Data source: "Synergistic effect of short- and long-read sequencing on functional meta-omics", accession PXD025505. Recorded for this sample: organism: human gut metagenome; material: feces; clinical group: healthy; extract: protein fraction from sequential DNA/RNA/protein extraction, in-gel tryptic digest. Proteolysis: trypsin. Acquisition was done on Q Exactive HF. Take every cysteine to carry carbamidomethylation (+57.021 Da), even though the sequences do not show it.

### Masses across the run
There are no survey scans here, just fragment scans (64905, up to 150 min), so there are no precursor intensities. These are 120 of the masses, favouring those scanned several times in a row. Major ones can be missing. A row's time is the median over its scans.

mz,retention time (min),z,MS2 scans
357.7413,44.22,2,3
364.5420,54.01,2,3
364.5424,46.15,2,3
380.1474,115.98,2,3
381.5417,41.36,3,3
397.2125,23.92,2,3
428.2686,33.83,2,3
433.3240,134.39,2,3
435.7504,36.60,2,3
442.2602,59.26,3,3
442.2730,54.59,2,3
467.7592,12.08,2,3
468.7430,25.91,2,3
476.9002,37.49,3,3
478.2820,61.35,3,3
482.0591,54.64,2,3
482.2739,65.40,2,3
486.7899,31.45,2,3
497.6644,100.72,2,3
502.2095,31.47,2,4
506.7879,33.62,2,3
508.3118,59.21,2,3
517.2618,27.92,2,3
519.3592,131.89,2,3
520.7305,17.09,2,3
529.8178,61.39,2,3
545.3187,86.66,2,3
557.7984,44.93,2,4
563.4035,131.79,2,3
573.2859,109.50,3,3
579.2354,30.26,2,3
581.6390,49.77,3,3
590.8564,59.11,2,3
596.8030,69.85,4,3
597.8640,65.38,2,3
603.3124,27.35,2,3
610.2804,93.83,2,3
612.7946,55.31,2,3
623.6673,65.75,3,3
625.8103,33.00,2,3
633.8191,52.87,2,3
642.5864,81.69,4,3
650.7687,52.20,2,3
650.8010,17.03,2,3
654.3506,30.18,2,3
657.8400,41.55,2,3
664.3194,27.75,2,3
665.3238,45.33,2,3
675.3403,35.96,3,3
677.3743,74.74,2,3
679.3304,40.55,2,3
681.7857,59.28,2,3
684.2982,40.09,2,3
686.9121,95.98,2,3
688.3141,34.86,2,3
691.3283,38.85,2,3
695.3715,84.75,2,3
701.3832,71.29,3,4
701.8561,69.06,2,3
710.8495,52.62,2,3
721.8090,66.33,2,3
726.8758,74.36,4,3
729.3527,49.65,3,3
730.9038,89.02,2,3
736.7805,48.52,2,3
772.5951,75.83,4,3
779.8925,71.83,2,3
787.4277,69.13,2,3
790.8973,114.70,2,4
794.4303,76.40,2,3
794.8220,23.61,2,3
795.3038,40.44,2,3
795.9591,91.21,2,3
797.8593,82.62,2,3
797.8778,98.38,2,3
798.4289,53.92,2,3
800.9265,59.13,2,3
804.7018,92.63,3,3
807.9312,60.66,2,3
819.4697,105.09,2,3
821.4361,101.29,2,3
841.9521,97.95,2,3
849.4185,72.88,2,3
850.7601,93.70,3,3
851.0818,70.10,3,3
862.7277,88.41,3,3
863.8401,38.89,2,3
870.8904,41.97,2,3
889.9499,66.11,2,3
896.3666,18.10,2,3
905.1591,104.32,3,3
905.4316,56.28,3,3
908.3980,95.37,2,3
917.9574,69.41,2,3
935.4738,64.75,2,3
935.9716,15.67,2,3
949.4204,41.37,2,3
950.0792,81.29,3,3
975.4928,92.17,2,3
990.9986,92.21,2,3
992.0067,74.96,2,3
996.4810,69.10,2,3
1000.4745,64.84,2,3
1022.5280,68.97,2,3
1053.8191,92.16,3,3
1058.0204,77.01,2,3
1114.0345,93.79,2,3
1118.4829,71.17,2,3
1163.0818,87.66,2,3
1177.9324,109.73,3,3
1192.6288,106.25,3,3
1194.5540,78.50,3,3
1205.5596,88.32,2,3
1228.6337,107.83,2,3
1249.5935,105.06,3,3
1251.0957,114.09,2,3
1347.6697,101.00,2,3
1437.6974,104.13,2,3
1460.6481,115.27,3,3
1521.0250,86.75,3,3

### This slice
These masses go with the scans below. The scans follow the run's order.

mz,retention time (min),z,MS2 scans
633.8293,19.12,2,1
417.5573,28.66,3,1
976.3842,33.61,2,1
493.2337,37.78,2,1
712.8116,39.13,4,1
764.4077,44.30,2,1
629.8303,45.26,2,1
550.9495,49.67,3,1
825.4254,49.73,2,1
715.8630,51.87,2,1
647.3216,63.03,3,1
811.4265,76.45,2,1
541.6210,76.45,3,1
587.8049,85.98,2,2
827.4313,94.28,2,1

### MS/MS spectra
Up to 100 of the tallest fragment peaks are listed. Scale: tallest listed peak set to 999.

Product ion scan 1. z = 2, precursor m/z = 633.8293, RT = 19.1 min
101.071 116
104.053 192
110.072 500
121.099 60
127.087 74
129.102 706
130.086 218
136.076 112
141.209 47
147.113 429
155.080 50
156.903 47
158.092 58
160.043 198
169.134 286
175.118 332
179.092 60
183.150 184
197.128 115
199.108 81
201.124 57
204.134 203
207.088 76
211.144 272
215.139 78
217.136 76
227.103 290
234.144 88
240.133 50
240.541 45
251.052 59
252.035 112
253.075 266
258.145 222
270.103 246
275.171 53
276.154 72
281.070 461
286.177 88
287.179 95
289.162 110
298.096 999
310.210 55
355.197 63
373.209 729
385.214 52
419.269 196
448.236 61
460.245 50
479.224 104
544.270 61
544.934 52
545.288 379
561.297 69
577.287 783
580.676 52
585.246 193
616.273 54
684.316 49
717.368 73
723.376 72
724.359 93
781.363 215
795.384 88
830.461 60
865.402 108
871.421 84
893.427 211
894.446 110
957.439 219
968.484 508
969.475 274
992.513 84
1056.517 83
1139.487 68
Peaks accounted for:
y1: 147.11
y2: 276.15
y3: 373.21
y6: 723.38
y8: 957.44
y8++: 479.22
y9: 1056.52
y10++: 577.29
b2: 211.14
b3: 310.21
b5: 544.27
b7: 795.38
b8: 894.45
y1-H2O: 129.10
y1-NH3: 130.09
y2-H2O: 258.15
y3-H2O: 355.20
y9-CH4SO: 992.51
y10-CH4SO++: 545.29
a2: 183.15
imm. M: 104.05
imm. H: 110.07
Call: IPVSM(+15.99)HNVPEK 99%

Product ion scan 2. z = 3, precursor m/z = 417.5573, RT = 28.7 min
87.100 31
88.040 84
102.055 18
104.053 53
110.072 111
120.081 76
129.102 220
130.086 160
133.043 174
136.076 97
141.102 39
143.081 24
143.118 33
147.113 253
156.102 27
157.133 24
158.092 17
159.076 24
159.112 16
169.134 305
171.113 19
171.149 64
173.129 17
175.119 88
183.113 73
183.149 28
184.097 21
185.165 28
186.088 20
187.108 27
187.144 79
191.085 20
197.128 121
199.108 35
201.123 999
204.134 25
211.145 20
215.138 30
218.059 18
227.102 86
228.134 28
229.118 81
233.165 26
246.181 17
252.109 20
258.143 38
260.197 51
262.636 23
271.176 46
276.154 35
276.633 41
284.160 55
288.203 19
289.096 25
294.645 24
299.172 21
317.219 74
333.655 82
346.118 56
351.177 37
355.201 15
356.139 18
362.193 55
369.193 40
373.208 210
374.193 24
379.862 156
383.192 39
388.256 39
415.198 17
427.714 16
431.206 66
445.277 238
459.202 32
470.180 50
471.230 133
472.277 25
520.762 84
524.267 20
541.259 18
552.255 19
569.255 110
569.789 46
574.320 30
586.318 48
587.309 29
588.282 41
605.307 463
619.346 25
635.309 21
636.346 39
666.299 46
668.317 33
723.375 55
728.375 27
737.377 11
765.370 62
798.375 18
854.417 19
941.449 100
Against scan 1, this peptide measures about 15.99 Da lighter. The peaks in common include scan 1's b2, y1, y2, y3 and y6. Moved by the same mass, divided by the ion's charge: that scan's y8 to 941.45, y8++ to 471.23.
Peaks accounted for:
y1: 147.11
y2: 276.15
y3: 373.21
y3++: 187.11
y4: 472.28
y5: 586.32
y6: 723.38
y6++: 362.19
y7: 854.42
y7++: 427.71
y8: 941.45
y8++: 471.23
y9++: 520.76
y10+++: 379.86
b2: 211.15
y1-H2O: 129.10
y1-NH3: 130.09
y2-H2O: 258.14
y3-H2O: 355.20
a2: 183.15
internal PVS: 284.16
internal HNV: 351.18
internal SMH: 356.14
internal PVSM: 415.20
internal SMHN: 470.18
internal PVSMH: 552.26
internal PVSMHN: 666.30
imm. E: 102.06
imm. M: 104.05
imm. H: 110.07
Call: IPVSMHNVPEK 99%

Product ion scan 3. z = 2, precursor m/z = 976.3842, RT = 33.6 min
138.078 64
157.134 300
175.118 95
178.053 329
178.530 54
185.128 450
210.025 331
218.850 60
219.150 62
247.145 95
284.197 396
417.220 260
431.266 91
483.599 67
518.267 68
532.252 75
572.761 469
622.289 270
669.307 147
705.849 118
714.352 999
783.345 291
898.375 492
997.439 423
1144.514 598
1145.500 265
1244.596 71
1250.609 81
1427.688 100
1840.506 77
Peaks accounted for: nothing assigned
Call: no peptide assigned

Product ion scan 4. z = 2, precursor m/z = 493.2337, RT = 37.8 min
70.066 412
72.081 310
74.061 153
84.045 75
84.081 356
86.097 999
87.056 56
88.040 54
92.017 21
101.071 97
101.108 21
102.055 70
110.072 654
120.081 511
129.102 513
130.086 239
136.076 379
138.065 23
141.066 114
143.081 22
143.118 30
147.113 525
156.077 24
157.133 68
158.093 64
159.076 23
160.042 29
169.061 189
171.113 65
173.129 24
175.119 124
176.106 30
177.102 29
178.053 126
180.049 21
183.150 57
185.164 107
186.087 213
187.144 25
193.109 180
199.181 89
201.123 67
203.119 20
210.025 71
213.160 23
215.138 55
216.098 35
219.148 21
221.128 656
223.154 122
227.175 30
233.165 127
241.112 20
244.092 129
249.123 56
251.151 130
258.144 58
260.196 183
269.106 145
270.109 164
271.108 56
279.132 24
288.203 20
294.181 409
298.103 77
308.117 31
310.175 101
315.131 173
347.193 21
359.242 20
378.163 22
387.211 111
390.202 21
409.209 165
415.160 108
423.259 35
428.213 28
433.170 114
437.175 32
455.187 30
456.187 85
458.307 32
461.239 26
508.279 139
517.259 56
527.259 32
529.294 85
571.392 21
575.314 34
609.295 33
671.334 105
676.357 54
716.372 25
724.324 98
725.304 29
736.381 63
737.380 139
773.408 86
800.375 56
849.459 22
Peaks accounted for:
y1: 147.11
y2: 294.18
y3: 409.21
y4: 508.28
y5: 671.33
y6: 800.38
b2: 186.09
b3: 315.13
y1-H2O: 129.10
y1-NH3: 130.09
b2-NH3: 169.06
b3-NH3: 298.10
a2: 158.09
internal YVD: 378.16
imm. V: 72.08
imm. E-H2O: 84.05
imm. K-NH3: 84.08
imm. N: 87.06
imm. D: 88.04
imm. K: 101.11
imm. E: 102.06
imm. F: 120.08
imm. Y: 136.08
Call: ANEYVDFK 99%

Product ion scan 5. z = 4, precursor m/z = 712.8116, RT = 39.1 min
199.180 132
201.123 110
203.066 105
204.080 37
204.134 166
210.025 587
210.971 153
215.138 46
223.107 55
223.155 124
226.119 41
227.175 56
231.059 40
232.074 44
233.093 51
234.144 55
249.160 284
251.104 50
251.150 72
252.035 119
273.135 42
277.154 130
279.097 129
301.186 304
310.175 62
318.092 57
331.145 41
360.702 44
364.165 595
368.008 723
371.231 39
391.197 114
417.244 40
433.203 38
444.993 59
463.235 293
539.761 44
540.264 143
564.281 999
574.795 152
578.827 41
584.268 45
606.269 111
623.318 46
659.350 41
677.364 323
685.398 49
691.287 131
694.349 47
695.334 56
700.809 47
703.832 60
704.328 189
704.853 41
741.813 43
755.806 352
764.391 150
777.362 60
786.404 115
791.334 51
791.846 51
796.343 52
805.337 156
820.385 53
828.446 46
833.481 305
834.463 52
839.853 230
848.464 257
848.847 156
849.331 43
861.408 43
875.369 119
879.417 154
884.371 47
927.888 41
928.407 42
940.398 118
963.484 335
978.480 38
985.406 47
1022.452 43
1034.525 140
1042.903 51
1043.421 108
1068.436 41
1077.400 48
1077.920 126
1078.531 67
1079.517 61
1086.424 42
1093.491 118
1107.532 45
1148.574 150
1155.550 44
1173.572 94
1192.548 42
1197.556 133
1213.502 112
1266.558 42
Peaks accounted for:
y2: 204.13
y3: 364.17
y4: 463.24
y5: 564.28
y6: 677.36
y7: 764.39
y8: 879.42
y15++: 791.85
b2: 279.10
b11: 1266.56
b12++: 691.29
b13++: 755.81
b14++: 805.34
b15++: 848.85
b16++: 884.37
b17++: 927.89
b18++: 985.41
b19++: 1042.90
b20++: 1086.42
y6-H2O: 659.35
y8-H2O: 861.41
b14-H2O++: 796.34
b15-H2O++: 839.85
b16-H2O++: 875.37
b20-NH3++: 1077.92
a2: 251.10
internal SDD: 318.09
Call: YDSSQGKYEHADEVSASDDSITVCGK 99%

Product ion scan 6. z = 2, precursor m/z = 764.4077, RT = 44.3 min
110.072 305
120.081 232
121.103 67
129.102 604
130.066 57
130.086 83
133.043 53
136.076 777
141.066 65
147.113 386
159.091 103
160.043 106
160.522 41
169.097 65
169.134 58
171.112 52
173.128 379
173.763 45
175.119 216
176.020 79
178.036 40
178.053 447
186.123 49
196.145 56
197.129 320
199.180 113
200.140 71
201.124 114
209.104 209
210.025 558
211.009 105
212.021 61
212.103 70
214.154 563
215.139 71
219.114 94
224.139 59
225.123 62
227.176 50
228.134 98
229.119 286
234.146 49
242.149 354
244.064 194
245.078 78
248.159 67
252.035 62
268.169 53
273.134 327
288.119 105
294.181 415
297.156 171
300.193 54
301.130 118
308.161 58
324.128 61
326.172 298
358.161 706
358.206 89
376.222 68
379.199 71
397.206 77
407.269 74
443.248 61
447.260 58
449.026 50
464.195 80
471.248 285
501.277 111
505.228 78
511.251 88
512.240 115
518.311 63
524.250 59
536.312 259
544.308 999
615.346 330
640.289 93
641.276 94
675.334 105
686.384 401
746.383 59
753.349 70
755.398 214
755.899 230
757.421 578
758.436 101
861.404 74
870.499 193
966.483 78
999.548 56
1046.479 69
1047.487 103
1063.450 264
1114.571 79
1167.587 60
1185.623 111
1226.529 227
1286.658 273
Peaks accounted for:
y1: 147.11
y2: 248.16
y3: 376.22
y4: 447.26
y5: 544.31
y6: 615.35
y7: 686.38
y8: 757.42
y9: 870.50
y10: 999.55
y11: 1114.57
y12: 1185.62
y13: 1286.66
b2: 242.15
y1-H2O: 129.10
y1-NH3: 130.09
y3-H2O: 358.21
y12-H2O: 1167.59
b2-H2O: 224.14
b2-NH3: 225.12
b3-NH3: 326.17
b4-NH3: 397.21
b5-H2O: 511.25
b5-NH3: 512.24
b6-H2O: 640.29
b6-NH3: 641.28
b10-H2O: 966.48
a2: 214.15
parent-H2O++: 755.40
parent-NH3++: 755.90
internal TAD: 288.12
internal PAQ: 297.16
internal DEL: 358.16
Call: QLTADELAAAPAQTK 99%

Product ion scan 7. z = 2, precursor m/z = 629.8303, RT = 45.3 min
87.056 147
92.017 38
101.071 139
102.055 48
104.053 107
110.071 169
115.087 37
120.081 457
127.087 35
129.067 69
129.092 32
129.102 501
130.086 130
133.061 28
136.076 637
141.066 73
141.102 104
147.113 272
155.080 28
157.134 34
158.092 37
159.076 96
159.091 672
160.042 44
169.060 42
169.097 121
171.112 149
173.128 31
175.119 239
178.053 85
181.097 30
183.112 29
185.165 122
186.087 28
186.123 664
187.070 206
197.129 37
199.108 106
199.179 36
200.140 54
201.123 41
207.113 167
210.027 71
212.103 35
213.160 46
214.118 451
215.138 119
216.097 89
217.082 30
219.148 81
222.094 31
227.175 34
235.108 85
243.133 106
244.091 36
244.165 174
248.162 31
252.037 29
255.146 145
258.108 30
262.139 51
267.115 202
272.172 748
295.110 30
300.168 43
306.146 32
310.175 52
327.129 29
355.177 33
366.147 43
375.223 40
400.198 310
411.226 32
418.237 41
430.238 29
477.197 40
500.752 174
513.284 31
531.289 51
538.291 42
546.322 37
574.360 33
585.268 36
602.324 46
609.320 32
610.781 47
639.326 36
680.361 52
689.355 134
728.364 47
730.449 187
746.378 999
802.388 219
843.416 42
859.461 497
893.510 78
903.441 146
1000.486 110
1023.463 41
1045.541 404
Peaks accounted for:
y1: 175.12
y2: 272.17
y4: 430.24
y5: 531.29
y6: 602.32
y7: 689.36
y8: 746.38
y9: 859.46
y10: 1045.54
b2: 214.12
b3: 400.20
b4: 513.28
b7: 728.36
y1-NH3: 158.09
y2-NH3: 255.15
b6-H2O: 639.33
a1: 87.06
a2: 186.12
internal SA-H2O: 141.07
internal SA: 159.08
internal IG: 171.11
internal TP-H2O: 181.10
internal TP: 199.11
internal GSA: 216.10
internal WI: 300.17
imm. W: 159.09
Call: NVWIGSATGTPR 85%; alternatively NVWLGSATGTPR 15%

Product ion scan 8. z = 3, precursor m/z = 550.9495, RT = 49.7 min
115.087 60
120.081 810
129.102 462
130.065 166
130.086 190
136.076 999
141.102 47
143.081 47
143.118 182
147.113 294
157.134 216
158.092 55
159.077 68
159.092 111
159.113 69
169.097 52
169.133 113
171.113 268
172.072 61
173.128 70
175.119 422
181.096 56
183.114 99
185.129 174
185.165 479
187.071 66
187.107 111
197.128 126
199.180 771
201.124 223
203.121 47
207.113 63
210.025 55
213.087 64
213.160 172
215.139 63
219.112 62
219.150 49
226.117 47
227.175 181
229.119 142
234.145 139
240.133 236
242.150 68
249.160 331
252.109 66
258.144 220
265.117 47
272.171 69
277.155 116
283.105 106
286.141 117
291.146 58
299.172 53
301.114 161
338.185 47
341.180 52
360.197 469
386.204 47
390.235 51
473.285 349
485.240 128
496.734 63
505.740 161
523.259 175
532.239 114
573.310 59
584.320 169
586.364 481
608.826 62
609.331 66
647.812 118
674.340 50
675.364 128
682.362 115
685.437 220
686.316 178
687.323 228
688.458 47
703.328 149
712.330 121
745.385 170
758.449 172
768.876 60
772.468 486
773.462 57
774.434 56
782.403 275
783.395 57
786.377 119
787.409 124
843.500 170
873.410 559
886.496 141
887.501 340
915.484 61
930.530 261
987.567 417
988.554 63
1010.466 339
Peaks accounted for:
y1: 175.12
y2: 338.19
y4: 584.32
y6: 786.38
y7: 873.41
y8: 1010.47
y8++: 505.74
y11++: 647.81
y12++: 712.33
y13++: 768.88
b2: 227.18
y1-NH3: 158.09
y8-H2O++: 496.73
y12-H2O++: 703.33
a2: 199.18
internal EGN-H2O: 283.11
internal EGN: 301.11
imm. F: 120.08
imm. Y: 136.08
Call: LIEGNIHSSDVFYR picked at isotope +1 99%

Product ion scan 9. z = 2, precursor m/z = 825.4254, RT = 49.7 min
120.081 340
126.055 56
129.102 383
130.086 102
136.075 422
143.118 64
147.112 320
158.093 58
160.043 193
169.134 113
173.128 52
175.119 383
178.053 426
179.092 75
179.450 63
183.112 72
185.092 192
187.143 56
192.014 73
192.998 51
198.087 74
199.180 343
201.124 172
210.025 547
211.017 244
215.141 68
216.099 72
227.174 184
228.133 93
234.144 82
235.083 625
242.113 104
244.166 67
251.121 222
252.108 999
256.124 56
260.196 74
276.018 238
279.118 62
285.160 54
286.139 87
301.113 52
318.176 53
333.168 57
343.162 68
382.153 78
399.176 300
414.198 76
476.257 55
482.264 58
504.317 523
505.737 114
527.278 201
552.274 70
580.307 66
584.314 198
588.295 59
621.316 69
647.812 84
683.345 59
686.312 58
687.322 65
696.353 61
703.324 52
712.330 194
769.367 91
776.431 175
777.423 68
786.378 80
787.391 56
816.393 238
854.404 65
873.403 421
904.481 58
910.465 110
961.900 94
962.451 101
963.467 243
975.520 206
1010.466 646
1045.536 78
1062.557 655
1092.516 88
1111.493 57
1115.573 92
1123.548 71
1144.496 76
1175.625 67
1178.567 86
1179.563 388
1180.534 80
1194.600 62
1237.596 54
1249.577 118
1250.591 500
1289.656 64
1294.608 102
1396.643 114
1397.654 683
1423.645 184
Peaks accounted for:
y1: 175.12
y4: 584.31
y6: 786.38
y7: 873.40
y8: 1010.47
y8++: 505.74
y9: 1123.55
y10: 1237.60
y11: 1294.61
y11++: 647.81
y12: 1423.65
y12++: 712.33
b2: 227.17
b5: 527.28
b7: 777.42
b9++: 476.26
y1-NH3: 158.09
y12-H2O++: 703.32
a2: 199.18
internal EGN: 301.11
internal IEGN: 414.20
imm. F: 120.08
imm. Y: 136.08
Call: LIEGNIHSSDVFYR 90%

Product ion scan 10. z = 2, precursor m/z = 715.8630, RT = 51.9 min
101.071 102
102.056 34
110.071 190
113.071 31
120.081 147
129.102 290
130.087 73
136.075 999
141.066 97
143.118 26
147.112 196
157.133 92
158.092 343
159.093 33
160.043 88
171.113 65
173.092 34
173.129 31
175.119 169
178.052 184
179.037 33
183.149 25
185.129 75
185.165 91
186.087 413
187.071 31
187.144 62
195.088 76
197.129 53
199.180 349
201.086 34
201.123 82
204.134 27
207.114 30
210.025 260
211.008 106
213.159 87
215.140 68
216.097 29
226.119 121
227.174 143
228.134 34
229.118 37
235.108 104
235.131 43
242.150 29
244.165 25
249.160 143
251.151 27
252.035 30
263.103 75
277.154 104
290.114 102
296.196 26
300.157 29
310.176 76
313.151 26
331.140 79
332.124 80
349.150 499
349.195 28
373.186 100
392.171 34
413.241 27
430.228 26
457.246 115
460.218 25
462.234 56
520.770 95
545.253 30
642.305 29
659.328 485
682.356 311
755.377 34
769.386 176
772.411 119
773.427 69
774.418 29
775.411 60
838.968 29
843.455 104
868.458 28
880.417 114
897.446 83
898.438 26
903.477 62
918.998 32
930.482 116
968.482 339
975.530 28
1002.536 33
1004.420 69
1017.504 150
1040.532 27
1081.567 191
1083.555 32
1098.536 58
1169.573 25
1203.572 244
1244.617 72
Peaks accounted for:
y1: 147.11
y2: 310.18
y3: 457.25
y5: 682.36
y6: 769.39
y7: 897.45
y8: 968.48
y9: 1081.57
b2: 186.09
b3: 349.15
b4: 462.23
y1-H2O: 129.10
y1-NH3: 130.09
y7-NH3: 880.42
b3-H2O: 331.14
b3-NH3: 332.12
a2: 158.09
internal LA-CO: 157.13
internal LA: 185.13
internal AY-CO: 207.11
internal QS: 216.10
internal PQ: 226.12
internal AY: 235.11
internal YL-CO: 249.16
internal YL: 277.15
internal QSP: 313.15
internal PQF: 373.19
internal SPQF: 460.22
imm. Q: 101.07
imm. F: 120.08
imm. Y: 136.08
Call: NAYLAQSPQFYK picked at isotope +1 99%

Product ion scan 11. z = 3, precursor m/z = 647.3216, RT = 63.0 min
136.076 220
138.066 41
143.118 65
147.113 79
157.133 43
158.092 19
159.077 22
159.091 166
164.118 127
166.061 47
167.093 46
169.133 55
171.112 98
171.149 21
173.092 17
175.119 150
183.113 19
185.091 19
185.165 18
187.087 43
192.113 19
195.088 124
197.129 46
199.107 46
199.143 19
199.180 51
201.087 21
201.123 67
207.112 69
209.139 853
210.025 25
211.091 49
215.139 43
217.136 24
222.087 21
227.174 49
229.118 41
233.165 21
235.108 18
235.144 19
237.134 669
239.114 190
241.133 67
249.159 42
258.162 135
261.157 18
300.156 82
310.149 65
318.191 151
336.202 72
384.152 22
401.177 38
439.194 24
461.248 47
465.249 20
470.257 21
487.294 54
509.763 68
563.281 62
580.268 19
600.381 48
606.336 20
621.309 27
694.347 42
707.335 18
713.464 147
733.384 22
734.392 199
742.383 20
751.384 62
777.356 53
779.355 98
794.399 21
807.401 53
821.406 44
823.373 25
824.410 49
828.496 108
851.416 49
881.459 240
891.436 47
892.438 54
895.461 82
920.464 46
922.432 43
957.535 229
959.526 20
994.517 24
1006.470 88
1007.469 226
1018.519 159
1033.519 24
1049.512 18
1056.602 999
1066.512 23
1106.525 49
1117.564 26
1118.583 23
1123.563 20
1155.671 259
Peaks accounted for:
y1: 175.12
y5: 606.34
y7: 734.39
y8: 881.46
y9: 1018.52
y9++: 509.76
y13++: 751.38
y15++: 851.42
b2: 239.11
b3: 310.15
b4: 439.19
b7: 823.37
b8: 922.43
y1-NH3: 158.09
y12-NH3++: 694.35
y13-H2O++: 742.38
y14-NH3++: 807.40
b4-H2O++: 211.09
imm. W: 159.09
Call: THAEPTWVHFGAGNIFR 99%

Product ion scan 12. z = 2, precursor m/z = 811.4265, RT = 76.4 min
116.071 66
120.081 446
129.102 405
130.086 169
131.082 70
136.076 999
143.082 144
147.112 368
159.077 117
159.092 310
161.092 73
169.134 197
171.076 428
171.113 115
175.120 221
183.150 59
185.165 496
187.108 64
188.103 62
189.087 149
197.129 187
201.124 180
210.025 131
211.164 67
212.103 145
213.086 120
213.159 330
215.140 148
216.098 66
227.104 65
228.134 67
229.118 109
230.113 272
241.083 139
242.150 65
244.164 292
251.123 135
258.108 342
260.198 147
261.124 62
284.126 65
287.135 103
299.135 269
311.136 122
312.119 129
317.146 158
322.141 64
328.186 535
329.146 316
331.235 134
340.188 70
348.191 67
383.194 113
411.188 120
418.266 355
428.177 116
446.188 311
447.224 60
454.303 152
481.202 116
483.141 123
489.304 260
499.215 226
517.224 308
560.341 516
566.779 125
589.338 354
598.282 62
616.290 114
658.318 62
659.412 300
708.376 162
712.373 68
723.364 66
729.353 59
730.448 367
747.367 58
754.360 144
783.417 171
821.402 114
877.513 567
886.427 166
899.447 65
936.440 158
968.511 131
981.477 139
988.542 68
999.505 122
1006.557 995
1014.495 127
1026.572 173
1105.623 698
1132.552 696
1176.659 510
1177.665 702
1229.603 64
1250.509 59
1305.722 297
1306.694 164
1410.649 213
Peaks accounted for:
y1: 147.11
y2: 260.20
y3: 331.24
y4: 418.27
y5: 489.30
y6: 560.34
y7: 659.41
y8: 730.45
y9: 877.51
y10: 1006.56
y11: 1105.62
y12: 1176.66
y13: 1305.72
b2: 189.09
b3: 317.15
b4: 446.19
b5: 517.22
b6: 616.29
y1-H2O: 129.10
y1-NH3: 130.09
y10-H2O: 988.54
y14-H2O++: 708.38
b2-H2O: 171.08
b3-H2O: 299.14
b4-H2O: 428.18
b5-H2O: 499.22
b6-H2O: 598.28
a2: 161.09
internal AS-CO: 131.08
internal AA: 143.08
internal AS: 159.08
internal AV: 171.11
internal VE-CO: 201.12
internal TQ-H2O: 212.10
internal VE: 229.12
internal TQ: 230.11
internal AVA: 242.15
internal QE: 258.11
internal QEA-H2O: 311.14
internal QEA: 329.15
internal AVEF: 447.22
imm. F: 120.08
y12 M+1: 1177.67
Call: STQEAVEFAVAASALK 99%

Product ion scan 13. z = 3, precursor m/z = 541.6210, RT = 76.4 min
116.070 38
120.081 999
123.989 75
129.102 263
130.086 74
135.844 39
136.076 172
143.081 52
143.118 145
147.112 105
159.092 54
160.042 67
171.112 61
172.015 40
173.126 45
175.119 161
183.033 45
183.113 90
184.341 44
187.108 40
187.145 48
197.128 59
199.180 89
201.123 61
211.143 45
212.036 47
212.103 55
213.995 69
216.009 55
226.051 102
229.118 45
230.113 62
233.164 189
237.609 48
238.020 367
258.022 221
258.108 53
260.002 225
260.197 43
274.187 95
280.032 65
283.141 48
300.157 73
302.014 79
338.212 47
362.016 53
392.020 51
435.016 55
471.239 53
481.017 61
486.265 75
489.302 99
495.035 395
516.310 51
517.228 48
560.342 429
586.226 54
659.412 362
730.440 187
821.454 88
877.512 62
Peaks accounted for:
y1: 147.11
y2: 260.20
y5: 489.30
y6: 560.34
y7: 659.41
y8: 730.44
y9: 877.51
b5: 517.23
y1-H2O: 129.10
y1-NH3: 130.09
y4-NH3++: 201.12
internal AAS-H2O: 212.10
internal AAS: 230.11
internal EAV: 300.16
imm. F: 120.08
Call: STQEAVEFAVAASALK picked at isotope +1 99%

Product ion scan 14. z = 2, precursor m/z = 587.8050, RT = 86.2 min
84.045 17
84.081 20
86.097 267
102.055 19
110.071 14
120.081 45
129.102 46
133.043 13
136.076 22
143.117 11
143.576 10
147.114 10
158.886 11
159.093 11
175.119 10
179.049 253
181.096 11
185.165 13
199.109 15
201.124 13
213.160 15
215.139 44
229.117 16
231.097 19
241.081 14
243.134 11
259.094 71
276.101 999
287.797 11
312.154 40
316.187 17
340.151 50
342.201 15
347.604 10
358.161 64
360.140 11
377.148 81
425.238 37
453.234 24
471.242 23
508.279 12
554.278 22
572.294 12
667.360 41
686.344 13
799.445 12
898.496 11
Peaks accounted for:
y1: 179.05
y2: 276.10
y3: 377.15
b2: 259.09
b3: 358.16
b4: 471.24
y7-H2O: 799.45
y8-H2O: 898.50
b2-H2O: 241.08
b3-H2O: 340.15
b4-H2O: 453.23
b6-H2O: 667.36
a1: 102.06
a2: 231.10
internal TP-H2O: 181.10
internal VL-CO: 185.17
internal TP: 199.11
internal EV-CO: 201.12
internal VL: 213.16
internal LT: 215.14
internal EV: 229.12
internal TLT: 316.19
internal EVL: 342.20
imm. E-H2O: 84.05
imm. L/I: 86.10
imm. C(cam): 133.04
Call: EEVLLTLTPC 95%

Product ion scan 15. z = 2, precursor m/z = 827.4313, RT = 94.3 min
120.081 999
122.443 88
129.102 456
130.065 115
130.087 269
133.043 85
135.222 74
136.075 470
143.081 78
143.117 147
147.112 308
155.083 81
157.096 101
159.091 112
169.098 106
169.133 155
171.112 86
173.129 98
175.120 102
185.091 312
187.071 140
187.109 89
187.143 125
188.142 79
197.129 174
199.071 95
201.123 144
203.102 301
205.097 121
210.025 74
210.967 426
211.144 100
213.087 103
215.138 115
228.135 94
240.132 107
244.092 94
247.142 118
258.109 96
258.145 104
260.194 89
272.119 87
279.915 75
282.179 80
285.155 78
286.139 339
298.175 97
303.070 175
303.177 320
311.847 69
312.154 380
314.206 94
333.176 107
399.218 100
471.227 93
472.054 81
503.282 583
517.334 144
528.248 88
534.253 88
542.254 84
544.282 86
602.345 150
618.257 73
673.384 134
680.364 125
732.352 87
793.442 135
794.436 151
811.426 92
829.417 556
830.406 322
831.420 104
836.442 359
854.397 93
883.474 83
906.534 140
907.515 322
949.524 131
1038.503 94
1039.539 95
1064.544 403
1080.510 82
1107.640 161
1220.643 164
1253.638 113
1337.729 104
Peaks accounted for:
y1: 147.11
y3: 333.18
y5: 503.28
y6: 602.35
y7: 673.38
y8: 836.44
y9: 949.52
y10: 1064.54
y12: 1220.64
b2: 187.07
b3: 286.14
y1-H2O: 129.10
y1-NH3: 130.09
a3: 258.15
internal AVG: 228.14
imm. F: 120.08
imm. Y: 136.08
Call: ADVFGVDLYAVGLGEK picked at isotope +1 99%

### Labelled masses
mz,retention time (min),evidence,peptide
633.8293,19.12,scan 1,IPVSM(+15.99)HNVPEK
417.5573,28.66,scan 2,IPVSMHNVPEK
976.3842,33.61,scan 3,unlabelled
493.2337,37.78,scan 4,ANEYVDFK
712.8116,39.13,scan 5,YDSSQGKYEHADEVSASDDSITVCGK
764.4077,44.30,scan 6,QLTADELAAAPAQTK
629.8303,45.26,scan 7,NVWIGSATGTPR
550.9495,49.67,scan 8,LIEGNIHSSDVFYR picked at isotope +1
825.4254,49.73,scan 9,LIEGNIHSSDVFYR
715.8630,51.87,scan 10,NAYLAQSPQFYK picked at isotope +1
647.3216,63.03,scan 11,THAEPTWVHFGAGNIFR
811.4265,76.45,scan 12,STQEAVEFAVAASALK
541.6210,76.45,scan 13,STQEAVEFAVAASALK picked at isotope +1
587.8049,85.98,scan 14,EEVLLTLTPC
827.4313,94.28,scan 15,ADVFGVDLYAVGLGEK picked at isotope +1